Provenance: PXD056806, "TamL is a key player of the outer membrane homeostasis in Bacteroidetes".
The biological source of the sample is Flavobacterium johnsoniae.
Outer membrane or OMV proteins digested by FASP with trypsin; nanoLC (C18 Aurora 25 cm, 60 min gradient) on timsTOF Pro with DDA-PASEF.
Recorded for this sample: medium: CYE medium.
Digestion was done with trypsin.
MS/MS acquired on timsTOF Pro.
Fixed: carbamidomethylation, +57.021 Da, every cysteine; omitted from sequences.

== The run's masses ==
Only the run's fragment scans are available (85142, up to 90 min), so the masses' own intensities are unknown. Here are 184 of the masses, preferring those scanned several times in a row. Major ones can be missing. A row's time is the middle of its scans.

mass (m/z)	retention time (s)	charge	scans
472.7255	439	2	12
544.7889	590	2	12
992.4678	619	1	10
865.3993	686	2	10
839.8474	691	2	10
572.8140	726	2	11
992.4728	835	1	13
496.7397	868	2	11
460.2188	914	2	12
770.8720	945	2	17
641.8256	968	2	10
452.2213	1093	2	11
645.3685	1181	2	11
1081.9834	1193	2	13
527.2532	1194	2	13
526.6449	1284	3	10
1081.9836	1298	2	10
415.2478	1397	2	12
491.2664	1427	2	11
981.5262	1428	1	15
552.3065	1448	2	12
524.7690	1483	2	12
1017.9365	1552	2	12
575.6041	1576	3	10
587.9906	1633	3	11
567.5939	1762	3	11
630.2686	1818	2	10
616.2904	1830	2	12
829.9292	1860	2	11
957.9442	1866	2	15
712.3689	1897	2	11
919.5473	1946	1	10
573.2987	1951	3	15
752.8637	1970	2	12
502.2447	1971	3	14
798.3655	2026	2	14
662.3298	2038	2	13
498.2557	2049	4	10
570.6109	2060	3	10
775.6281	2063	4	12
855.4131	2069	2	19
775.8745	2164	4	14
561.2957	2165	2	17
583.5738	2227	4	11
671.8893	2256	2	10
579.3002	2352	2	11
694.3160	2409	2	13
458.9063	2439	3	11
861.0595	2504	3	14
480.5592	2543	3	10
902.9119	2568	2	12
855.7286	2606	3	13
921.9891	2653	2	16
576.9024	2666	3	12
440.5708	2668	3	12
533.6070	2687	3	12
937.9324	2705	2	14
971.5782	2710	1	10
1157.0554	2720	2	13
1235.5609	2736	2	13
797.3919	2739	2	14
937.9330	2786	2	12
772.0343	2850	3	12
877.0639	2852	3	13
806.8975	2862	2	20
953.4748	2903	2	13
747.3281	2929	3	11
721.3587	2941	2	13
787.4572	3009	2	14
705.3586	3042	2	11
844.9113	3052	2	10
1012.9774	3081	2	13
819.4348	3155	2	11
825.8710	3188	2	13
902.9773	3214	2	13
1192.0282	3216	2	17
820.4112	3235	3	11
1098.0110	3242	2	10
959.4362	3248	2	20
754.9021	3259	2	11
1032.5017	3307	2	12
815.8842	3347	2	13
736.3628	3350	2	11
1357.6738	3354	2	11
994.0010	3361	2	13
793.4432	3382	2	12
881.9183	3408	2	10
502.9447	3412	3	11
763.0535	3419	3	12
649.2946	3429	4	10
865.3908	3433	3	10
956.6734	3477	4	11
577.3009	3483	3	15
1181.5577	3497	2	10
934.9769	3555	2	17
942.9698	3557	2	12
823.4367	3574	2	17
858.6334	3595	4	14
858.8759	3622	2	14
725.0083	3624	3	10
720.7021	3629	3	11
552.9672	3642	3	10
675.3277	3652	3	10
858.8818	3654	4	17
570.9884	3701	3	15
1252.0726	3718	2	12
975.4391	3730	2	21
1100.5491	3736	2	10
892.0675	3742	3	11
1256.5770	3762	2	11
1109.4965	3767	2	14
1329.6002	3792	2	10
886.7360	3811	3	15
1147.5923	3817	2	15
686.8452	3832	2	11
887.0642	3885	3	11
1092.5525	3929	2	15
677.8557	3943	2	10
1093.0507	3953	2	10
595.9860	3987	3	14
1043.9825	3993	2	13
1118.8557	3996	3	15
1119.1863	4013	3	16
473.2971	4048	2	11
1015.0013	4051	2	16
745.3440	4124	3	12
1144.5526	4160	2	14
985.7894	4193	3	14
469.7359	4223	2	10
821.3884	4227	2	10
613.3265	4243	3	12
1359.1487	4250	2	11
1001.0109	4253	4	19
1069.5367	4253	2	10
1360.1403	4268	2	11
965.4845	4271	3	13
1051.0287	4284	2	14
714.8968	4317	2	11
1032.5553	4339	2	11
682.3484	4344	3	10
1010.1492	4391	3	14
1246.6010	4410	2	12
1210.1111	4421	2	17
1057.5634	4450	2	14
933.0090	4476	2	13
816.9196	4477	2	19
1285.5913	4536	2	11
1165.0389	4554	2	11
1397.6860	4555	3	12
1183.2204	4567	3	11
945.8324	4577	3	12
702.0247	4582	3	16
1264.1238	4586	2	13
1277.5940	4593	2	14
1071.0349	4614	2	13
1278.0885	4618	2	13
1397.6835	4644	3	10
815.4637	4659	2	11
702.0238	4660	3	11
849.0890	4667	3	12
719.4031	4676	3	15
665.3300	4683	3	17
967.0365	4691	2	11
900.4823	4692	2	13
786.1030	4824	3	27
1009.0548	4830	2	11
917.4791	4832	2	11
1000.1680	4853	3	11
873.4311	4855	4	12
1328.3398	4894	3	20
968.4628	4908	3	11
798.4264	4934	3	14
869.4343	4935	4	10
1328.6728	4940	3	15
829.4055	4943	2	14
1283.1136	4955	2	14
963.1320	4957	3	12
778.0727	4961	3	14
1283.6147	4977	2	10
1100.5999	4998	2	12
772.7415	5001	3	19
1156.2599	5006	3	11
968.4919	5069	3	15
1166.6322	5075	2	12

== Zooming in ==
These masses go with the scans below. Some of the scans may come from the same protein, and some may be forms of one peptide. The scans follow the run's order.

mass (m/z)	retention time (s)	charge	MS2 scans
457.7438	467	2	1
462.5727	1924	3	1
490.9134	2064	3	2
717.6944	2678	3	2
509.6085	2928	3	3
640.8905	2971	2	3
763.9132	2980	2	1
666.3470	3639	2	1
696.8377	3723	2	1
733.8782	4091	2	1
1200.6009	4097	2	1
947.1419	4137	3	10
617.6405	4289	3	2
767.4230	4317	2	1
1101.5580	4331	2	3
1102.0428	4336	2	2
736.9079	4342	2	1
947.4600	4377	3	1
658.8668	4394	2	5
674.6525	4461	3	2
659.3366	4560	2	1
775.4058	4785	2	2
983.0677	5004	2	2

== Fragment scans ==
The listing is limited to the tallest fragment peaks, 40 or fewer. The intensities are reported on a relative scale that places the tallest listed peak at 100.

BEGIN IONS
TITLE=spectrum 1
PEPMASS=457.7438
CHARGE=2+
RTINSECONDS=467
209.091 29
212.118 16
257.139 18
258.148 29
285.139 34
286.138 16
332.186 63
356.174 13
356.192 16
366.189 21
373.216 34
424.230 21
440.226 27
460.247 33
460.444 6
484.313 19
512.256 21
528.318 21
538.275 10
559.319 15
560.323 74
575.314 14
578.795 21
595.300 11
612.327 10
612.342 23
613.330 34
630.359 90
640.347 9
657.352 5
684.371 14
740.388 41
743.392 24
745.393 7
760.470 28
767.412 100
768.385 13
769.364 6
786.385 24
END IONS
Assignments:
y8	767.412
y7	630.359
y3	332.186
a8	740.388
b2	285.139
y7-17	613.330
y5	460.247
y2-17	258.148
b5	512.256
a2	257.139
y6	559.319
b8	768.385
b3	356.174
Interpretation: FHAVGAGQK
Match probability: 0.99
Protein: Methyltransferase FkbM family (Fjoh_0324, A5FN58)

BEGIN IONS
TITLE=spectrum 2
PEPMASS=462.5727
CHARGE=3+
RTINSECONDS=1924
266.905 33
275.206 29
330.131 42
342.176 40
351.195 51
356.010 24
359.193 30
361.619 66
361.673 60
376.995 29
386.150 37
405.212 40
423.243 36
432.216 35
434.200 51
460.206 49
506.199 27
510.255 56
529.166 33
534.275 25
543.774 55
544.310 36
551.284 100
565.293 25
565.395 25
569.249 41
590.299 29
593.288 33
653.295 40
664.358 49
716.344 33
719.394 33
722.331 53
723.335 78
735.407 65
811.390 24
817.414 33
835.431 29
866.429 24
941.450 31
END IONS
Assignments:
y5	551.284
y7	735.407
b6^2	361.673
b6	722.331
y6	664.358
EEA internal	330.131
y4-17	405.212
b7-18	817.414
TKE internal	359.193
b7	835.431
Interpretation: YTKEEALEAGFK
Match probability: 0.90
Protein: Methyltransferase FkbM family (Fjoh_0324, A5FN58)

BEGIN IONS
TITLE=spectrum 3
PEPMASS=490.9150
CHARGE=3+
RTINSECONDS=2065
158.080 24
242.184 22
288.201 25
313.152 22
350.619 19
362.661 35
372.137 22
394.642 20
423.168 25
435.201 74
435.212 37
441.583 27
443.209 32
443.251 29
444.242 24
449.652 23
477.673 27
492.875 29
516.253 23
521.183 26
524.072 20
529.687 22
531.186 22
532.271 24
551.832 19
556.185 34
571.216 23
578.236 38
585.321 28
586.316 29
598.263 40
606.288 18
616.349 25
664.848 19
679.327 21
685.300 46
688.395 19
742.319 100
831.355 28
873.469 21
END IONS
Assignments:
y6	742.319
y3	435.201
y5	685.300
y4	598.263
y6-18^2	362.661
b2	242.184
b9	873.469
y12^2	679.327
Interpretation: IKIDTASGSYMER
Match probability: 0.99
Protein: Elongation factor P (efp, A5FFT9)

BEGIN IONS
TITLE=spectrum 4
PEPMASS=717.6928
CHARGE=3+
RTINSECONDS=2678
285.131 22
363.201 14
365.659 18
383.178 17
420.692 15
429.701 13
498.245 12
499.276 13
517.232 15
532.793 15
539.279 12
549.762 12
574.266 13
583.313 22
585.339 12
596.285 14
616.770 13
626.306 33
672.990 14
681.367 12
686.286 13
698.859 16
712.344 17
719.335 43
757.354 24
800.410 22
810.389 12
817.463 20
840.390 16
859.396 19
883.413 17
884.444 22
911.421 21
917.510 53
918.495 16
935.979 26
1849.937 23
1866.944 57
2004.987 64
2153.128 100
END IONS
Assignments:
b18	2004.987
y17	1866.944
y8	917.510
b5	626.306
b6	757.354
y17-17	1849.937
b2	285.131
y10^2	583.313
y16^2	884.444
b8-18	911.421
b7-18	840.390
b7-18^2	420.692
y9^2	532.793
b7^2	429.701
b4	498.245
Interpretation: FHVNQMTAGTFTGNKEQLK
Match probability: 0.99
Protein: Luciferase-like monooxygenase (Fjoh_1983, A5FIF4)

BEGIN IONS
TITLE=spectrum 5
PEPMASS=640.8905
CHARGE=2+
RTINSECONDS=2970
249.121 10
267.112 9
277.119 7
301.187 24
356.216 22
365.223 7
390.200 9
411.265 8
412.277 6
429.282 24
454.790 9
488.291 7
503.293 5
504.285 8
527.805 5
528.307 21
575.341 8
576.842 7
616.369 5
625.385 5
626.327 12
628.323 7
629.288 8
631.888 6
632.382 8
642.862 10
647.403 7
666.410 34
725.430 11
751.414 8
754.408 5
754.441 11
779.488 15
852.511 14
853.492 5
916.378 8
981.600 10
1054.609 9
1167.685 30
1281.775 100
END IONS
Assignments:
y10	1167.685
y3	301.187
y4	429.282
b3	356.216
IEF internal	390.200
y9	1054.609
prec-17^2	632.382
y10-18^2	575.341
prec-18^2	631.888
b4	503.293
y9^2	527.805
b5	616.369
Interpretation: IIEFLHVKPGK
Match probability: 0.99
Protein: Elongation factor P (efp, A5FFT9)

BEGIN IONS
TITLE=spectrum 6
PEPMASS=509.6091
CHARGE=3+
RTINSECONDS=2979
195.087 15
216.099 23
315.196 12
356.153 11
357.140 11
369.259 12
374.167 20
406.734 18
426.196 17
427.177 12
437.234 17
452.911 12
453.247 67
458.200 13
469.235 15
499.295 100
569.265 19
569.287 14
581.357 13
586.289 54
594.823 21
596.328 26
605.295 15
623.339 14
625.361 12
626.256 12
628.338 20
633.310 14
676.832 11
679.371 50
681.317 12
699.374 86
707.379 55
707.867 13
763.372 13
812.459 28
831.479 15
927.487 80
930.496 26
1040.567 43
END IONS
Assignments:
y6	699.374
y8	927.487
y13^2	707.379
y5	586.289
y9	1040.567
y7	812.459
TN internal	216.099
SATN internal	374.167
y11^2	628.338
y5-17	569.265
y7^2	406.734
b5-18	469.235
Interpretation: ISATNIDLINTSHK
Match probability: 0.99
Protein: Methyltransferase FkbM family (Fjoh_0324, A5FN58)

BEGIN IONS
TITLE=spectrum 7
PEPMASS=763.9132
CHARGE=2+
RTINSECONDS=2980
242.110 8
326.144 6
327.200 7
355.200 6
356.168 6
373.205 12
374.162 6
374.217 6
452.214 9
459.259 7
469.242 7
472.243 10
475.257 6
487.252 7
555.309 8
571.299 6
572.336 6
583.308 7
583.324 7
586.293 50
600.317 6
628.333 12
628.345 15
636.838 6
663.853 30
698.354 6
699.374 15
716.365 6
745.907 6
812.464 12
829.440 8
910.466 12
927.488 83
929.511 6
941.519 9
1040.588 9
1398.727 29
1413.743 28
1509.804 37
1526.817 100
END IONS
The same neutral mass as scan 6, at another charge and at about the same time. The peaks in common include scan 6's y5, y6, y7, y8, y9 and y11^2.
Assignments:
prec	1526.817
y8	927.488
y5	586.293
y12^2	663.853
y13	1413.743
y6	699.374
b4	373.205
y11^2	628.333
y8-17	910.466
y7	812.464
y4	472.243
b9	941.519
y9	1040.588
b6-17	583.308
b5-18	469.242
b5	487.252
y13-18^2	698.354
TSH internal	326.144
b4-18	355.200
Interpretation: ISATNIDLINTSHK
Match probability: 0.99
Protein: Methyltransferase FkbM family (Fjoh_0324, A5FN58)

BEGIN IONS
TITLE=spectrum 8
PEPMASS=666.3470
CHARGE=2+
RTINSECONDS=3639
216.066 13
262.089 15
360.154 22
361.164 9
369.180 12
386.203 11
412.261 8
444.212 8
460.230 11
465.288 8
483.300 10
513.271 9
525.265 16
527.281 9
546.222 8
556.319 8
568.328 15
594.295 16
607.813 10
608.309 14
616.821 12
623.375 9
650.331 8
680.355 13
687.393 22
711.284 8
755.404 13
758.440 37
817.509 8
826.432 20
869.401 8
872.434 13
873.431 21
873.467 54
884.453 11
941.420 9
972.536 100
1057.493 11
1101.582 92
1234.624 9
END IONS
Assignments:
y9	972.536
y10	1101.582
y8	873.467
y7	758.440
b3	360.154
y6	687.393
y11-17^2	608.309
b8	872.434
y11^2	616.821
y11-18^2	607.813
Interpretation: VMEVDANLLAEK
Match probability: 0.99
Protein: Esterase (SAMN05444388_106116, A0A1M5Q0I7)

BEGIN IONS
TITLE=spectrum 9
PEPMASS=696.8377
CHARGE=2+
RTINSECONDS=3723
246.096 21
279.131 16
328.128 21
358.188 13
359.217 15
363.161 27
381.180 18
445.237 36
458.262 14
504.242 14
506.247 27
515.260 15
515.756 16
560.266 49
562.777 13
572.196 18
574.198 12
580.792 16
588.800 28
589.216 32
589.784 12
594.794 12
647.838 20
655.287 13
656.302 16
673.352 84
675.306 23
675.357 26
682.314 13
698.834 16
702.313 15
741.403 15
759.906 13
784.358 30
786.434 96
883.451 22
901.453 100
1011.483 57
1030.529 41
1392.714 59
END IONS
Assignments:
y8	901.453
y7	786.434
y6	673.352
y5	560.266
y4	445.237
b5-18	589.216
y10^2	588.800
y8-18	883.451
y9^2	515.260
b6-18	702.313
FQDI internal	504.242
Interpretation: ESFQDILDSNPK
Match probability: 0.99
Protein: Methyltransferase FkbM family (Fjoh_0324, A5FN58)

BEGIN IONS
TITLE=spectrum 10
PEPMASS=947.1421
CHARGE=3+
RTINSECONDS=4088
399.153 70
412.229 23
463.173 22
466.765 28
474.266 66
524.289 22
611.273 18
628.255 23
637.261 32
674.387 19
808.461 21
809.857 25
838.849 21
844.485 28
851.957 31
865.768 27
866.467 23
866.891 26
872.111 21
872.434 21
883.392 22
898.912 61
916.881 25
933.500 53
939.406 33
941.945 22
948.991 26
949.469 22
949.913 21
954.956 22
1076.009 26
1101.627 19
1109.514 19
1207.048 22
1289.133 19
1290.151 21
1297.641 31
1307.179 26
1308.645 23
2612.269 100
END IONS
Assignments:
y27	2612.269
PDAD internal	399.153
y4	474.266
b9	939.406
y27-18^2	1297.641
y8	844.485
y6	674.387
y11	1101.627
b11	1109.514
Interpretation: NIPDADPESGLGSNVGSQGLSIGSLPTTR
Match probability: 0.90
Protein: SusC-like TonB-dependent receptor (Fjoh_0403, A5FMY7)

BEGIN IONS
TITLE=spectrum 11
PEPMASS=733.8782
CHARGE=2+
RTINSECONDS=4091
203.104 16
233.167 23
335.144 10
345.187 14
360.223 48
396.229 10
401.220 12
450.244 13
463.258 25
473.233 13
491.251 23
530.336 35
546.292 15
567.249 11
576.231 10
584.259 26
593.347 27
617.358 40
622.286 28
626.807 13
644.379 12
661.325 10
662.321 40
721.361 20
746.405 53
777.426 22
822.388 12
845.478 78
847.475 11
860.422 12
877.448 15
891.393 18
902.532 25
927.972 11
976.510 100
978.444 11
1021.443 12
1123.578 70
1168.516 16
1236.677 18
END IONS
Assignments:
y9	976.510
y8	845.478
y10	1123.578
y7	746.405
y3	360.223
y6	617.358
y5	530.336
b5	622.286
a4	463.258
b4	491.251
b6	721.361
y11	1236.677
a2	203.104
b4-18	473.233
Interpretation: TEIFMVESGIVNK
Match probability: 0.99
Protein: Methyltransferase FkbM family (Fjoh_0324, A5FN58)

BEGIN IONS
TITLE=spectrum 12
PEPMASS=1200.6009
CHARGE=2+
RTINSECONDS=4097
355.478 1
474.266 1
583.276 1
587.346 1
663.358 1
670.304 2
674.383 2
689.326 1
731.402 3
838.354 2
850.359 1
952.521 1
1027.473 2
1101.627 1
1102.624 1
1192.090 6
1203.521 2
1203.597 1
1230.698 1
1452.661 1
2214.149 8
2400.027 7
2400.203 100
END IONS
Compared with scan 10, the neutral mass is about 439.22 Da lighter. The peaks in common include that scan's y4, y6 and y11. Moved by the same mass: scan 10's b11 to 670.304 (b7 here).
Assignments:
prec	2400.203
y23	2214.149
prec-17^2	1192.090
y7	731.402
y6	674.383
b11	1027.473
b7	670.304
y4	474.266
y11 iso1	1102.624
y11	1101.627
b16-17	1452.661
y5	587.346
Interpretation: ADPESGLGSNVGSQGLSIGSLPTTR
Match probability: 0.90
Protein: SusC-like TonB-dependent receptor (Fjoh_0403, A5FMY7)

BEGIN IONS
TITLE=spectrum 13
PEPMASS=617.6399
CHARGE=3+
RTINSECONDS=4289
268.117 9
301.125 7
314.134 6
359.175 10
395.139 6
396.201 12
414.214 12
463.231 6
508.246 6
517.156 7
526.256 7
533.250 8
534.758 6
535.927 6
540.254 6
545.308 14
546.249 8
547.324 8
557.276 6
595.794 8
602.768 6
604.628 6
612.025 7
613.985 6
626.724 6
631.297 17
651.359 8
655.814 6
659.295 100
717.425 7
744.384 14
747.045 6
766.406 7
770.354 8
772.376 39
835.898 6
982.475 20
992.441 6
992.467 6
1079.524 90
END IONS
Assignments: none made
Interpretation: unknown

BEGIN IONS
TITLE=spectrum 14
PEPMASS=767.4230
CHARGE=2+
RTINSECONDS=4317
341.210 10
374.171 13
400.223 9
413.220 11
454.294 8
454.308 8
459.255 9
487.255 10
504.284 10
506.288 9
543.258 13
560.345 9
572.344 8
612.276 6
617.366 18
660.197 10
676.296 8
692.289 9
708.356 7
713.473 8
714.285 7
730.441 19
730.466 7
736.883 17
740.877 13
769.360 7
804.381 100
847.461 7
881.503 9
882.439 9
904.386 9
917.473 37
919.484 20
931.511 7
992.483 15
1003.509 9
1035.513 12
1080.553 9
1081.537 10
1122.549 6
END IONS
Assignments:
y7	804.381
y8	917.473
b6	730.441
b5	617.366
LNIY internal	504.284
y9	1080.553
b4	454.308
Interpretation: ILNIYLPEGYNPK
Match probability: 0.90
Protein: Esterase (SAMN05444388_106116, A0A1M5Q0I7)

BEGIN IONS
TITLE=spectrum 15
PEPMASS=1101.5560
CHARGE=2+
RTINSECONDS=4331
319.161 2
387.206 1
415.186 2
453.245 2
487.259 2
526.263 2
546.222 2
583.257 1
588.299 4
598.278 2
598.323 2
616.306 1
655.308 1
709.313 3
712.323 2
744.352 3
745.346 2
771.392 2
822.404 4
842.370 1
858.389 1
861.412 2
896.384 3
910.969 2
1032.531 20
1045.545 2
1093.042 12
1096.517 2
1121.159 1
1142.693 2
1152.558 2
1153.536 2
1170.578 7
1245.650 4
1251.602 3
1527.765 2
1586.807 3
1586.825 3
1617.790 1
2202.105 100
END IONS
Assignments:
prec	2202.105
y9	1032.531
prec-17^2	1093.042
b12	1170.578
y11	1245.650
y7	822.404
b8	744.352
y15	1586.825
b15	1527.765
y3	319.161
b6-18	598.278
b12-18	1152.558
b12-17	1153.536
b7-18	655.308
b9	858.389
Interpretation: NATVETGANVNVPLFINEGDK
Match probability: 0.90
Protein: Elongation factor P (efp, A5FFT9)

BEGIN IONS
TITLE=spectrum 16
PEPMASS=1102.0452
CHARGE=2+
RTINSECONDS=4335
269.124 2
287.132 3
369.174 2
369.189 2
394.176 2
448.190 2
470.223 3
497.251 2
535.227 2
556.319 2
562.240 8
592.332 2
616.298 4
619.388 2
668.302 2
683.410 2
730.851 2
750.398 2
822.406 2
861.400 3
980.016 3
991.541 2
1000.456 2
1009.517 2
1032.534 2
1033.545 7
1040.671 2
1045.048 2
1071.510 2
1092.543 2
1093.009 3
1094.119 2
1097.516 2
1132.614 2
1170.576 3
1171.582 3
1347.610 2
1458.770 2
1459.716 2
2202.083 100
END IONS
Assignments:
y5	562.240
y9 iso1	1033.545
b6	616.298
b12 iso1	1171.582
b12	1170.576
b3	287.132
y13	1458.770
b11	1071.510
prec-18^2	1092.543
y7	822.406
b3-18	269.124
y9	1032.534
b4-17	369.174
Interpretation: NATVETGANVNVPLFINEGDK picked at isotope +1
Match probability: 0.65
Protein: Elongation factor P (efp, A5FFT9), if the peptide is right

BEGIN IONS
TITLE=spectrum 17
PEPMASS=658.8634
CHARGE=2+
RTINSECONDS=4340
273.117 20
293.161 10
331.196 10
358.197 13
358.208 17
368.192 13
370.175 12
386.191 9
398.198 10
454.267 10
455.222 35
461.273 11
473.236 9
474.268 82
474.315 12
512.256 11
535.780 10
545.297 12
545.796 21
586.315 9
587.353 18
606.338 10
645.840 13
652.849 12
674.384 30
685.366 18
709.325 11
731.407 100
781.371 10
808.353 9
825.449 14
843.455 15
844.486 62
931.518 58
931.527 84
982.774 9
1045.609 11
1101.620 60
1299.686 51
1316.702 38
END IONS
Compared with scan 12, the neutral mass is about 1083.47 Da lighter. Shared peaks include that scan's y4, y5, y6, y7 and y11.
Assignments:
y7	731.407
y4	474.268
y8	844.486
y11	1101.620
y9	931.518
b5-18	455.222
y6	674.384
b3	273.117
y5	587.353
b9	843.455
b9-18	825.449
b4-18	368.192
y12-18^2	606.338
b5	473.236
b6	586.315
Interpretation: SQGLSIGSLPTTR
Match probability: 0.99
Protein: SusC-like TonB-dependent receptor (Fjoh_0403, A5FMY7)

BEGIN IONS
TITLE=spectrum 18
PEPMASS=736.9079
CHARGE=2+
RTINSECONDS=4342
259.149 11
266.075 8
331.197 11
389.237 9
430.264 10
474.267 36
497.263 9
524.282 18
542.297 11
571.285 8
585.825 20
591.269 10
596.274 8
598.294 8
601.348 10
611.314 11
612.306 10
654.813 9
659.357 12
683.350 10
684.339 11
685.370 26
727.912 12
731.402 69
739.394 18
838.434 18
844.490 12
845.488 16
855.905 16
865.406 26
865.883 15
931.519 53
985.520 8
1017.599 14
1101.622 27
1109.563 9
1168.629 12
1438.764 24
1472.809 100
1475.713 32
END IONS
Relative to scan 17, the neutral mass is about 156.09 Da heavier. Shared peaks include that scan's y4, y7, y8, y9 and y11.
Assignments:
prec	1472.809
y7	731.402
y9	931.519
y4	474.267
y11	1101.622
b6-18	524.282
prec-18^2	727.912
y8	844.490
b7-18	611.314
b6	542.297
b7-17	612.306
Interpretation: VGSQGLSIGSLPTTR
Match probability: 0.90
Protein: SusC-like TonB-dependent receptor (Fjoh_0403, A5FMY7)

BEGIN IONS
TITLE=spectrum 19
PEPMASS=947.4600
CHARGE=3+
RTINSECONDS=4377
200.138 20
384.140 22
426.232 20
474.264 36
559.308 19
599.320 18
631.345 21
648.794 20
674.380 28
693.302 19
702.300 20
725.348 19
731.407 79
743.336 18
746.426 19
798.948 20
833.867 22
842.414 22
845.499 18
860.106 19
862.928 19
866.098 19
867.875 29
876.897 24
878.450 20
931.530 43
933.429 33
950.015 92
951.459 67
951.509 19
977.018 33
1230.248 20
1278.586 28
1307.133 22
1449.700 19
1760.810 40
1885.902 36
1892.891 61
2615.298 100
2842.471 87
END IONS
Assignments:
y7	731.407
y9	931.530
y4	474.264
y6	674.380
y27^2	1307.133
a2	200.138
y20^2	951.509
Interpretation: NIPDADPESGLGSN[Deamidated]VGSQGLSIGSLPTTR
Match probability: 0.35
Competing matches: NIPDADPESGLGSNVGSQ[Deamidated]GLSIGSLPTTR (prob. 0.15)
Same sequence; the site is what is uncertain.
Protein: SusC-like TonB-dependent receptor (Fjoh_0403, A5FMY7), if the peptide is right

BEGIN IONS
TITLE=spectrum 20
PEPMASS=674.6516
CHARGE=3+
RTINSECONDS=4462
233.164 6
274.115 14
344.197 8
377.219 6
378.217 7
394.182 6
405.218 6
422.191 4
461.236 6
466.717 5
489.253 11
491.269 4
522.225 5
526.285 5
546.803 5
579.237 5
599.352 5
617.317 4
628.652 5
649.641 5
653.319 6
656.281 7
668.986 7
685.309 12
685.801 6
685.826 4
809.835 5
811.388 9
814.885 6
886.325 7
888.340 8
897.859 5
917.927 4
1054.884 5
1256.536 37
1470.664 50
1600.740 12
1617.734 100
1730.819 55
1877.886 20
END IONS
Assignments:
y13	1617.734
y14	1730.819
y12	1470.664
y10	1256.536
y15	1877.886
b3-18	274.115
y11^2	685.309
y5	656.281
prec-17^3	668.986
y7	886.325
b4	405.218
a4	377.219
b6	653.319
y9^2	579.237
b11-18^2	617.317
Interpretation: GSFLFTIVDRDDSCSFR
Match probability: 0.99
Protein: Methyltransferase FkbM family (Fjoh_0324, A5FN58)

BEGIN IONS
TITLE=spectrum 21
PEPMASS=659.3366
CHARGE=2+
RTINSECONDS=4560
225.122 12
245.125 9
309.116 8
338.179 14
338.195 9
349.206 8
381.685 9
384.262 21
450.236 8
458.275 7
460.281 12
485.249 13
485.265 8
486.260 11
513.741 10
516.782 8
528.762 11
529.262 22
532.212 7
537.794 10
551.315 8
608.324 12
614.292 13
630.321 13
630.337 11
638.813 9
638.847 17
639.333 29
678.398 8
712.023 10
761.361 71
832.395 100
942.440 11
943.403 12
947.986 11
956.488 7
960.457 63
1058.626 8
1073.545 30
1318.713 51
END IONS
Assignments:
y6	832.395
y5	761.361
y7	960.457
y8	1073.545
y2	338.179
y3	485.249
y4	614.292
y8-17^2	528.762
y7-18	942.440
Interpretation: LMIQAFEFYR
Match probability: 0.99
Protein: Luciferase-like monooxygenase (Fjoh_1983, A5FIF4)

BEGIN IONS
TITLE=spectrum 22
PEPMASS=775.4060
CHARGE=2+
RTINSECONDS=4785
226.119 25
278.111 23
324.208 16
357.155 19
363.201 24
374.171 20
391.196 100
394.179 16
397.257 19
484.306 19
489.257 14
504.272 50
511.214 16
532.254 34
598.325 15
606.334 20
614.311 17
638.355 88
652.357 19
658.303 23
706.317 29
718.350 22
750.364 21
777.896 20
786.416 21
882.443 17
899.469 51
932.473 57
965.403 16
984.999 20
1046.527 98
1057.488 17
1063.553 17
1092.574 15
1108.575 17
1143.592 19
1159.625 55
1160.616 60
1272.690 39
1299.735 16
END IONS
Assignments:
b3	391.196
y8	1046.527
y5	638.355
y9	1159.625
y7	899.469
b4	504.272
y10	1272.690
a3	363.201
b2	278.111
b3-17	374.171
y7-17	882.443
Interpretation: NYLLFNFYNTLK
Match probability: 0.90
Protein: Methyltransferase FkbM family (Fjoh_0324, A5FN58)

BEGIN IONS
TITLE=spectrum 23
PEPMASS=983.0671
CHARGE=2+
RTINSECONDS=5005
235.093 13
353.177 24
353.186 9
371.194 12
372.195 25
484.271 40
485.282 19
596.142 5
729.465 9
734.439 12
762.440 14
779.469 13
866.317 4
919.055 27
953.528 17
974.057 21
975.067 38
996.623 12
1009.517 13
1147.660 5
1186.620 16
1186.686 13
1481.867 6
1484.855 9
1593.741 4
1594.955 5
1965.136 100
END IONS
Assignments:
prec	1965.136
b4	484.271
y16^2	919.055
y3-18	372.195
prec-18^2	974.057
y4-18	485.282
b7-17	762.440
b7	779.469
y10	1186.686
b3	371.194
y6	729.465
b3-18	353.186
y13	1481.867
y14	1594.955
Interpretation: QLEIPVVTLNELLLENK
Match probability: 0.90
Protein: Methyltransferase FkbM family (Fjoh_0324, A5FN58)

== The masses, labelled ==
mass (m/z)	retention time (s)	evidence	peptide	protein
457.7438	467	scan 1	FHAVGAGQK	Methyltransferase FkbM family (A5FN58)
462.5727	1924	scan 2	YTKEEALEAGFK	Methyltransferase FkbM family (A5FN58)
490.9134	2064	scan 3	IKIDTASGSYMER	efp
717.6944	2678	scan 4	FHVNQMTAGTFTGNKEQLK	Luciferase-like monooxygenase (A5FIF4)
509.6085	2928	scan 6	ISATNIDLINTSHK	Methyltransferase FkbM family (A5FN58)
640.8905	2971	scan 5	IIEFLHVKPGK	efp
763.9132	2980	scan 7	ISATNIDLINTSHK	Methyltransferase FkbM family (A5FN58)
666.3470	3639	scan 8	VMEVDANLLAEK	Esterase (A0A1M5Q0I7)
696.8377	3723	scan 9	ESFQDILDSNPK	Methyltransferase FkbM family (A5FN58)
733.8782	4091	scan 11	TEIFMVESGIVNK	Methyltransferase FkbM family (A5FN58)
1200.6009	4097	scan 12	ADPESGLGSNVGSQGLSIGSLPTTR	SusC-like TonB-dependent receptor (A5FMY7)
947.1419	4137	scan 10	NIPDADPESGLGSNVGSQGLSIGSLPTTR	SusC-like TonB-dependent receptor (A5FMY7)
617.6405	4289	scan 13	unassigned	-
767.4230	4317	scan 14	ILNIYLPEGYNPK	Esterase (A0A1M5Q0I7)
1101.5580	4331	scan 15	NATVETGANVNVPLFINEGDK	efp
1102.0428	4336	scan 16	NATVETGANVNVPLFINEGDK picked at isotope +1 (uncertain)	efp, if the peptide is right
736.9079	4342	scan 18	VGSQGLSIGSLPTTR	SusC-like TonB-dependent receptor (A5FMY7)
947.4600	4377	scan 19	NIPDADPESGLGSN[Deamidated]VGSQGLSIGSLPTTR (only a guess)	SusC-like TonB-dependent receptor (A5FMY7), if the peptide is right
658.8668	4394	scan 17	SQGLSIGSLPTTR	SusC-like TonB-dependent receptor (A5FMY7)
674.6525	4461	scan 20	GSFLFTIVDRDDSCSFR	Methyltransferase FkbM family (A5FN58)
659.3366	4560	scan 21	LMIQAFEFYR	Luciferase-like monooxygenase (A5FIF4)
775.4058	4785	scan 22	NYLLFNFYNTLK	Methyltransferase FkbM family (A5FN58)
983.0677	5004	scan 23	QLEIPVVTLNELLLENK	Methyltransferase FkbM family (A5FN58)

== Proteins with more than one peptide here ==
- Scans 1, 2, 6, 7, 9, 11, 20, 22 and 23: 8 peptides of Methyltransferase FkbM family (Fjoh_0324, A5FN58). These scans cover residues 23-48, 91-102, 105-113, 115-160 and 189-201 of its 256 residues.
- Scans 3, 5 and 15: 3 peptides of Elongation factor P (efp, A5FFT9). These scans cover residues 22-32 and 152-185 of its 188 residues. Scan 16 may belong here too.
- Scans 4 and 21: 2 peptides of Luciferase-like monooxygenase (Fjoh_1983, A5FIF4). These scans cover residues 196-205 and 273-291 of its 338 residues.
- Scans 8 and 14: 2 peptides of Esterase (SAMN05444388_106116, A0A1M5Q0I7). These scans cover residues 50-62 and 235-246 of its 288 residues.
- Scans 10, 12, 17 and 18: 4 peptides of SusC-like TonB-dependent receptor (Fjoh_0403, A5FMY7). These scans cover residues 1045-1073 of its 1083 residues. Scan 19 may belong here too.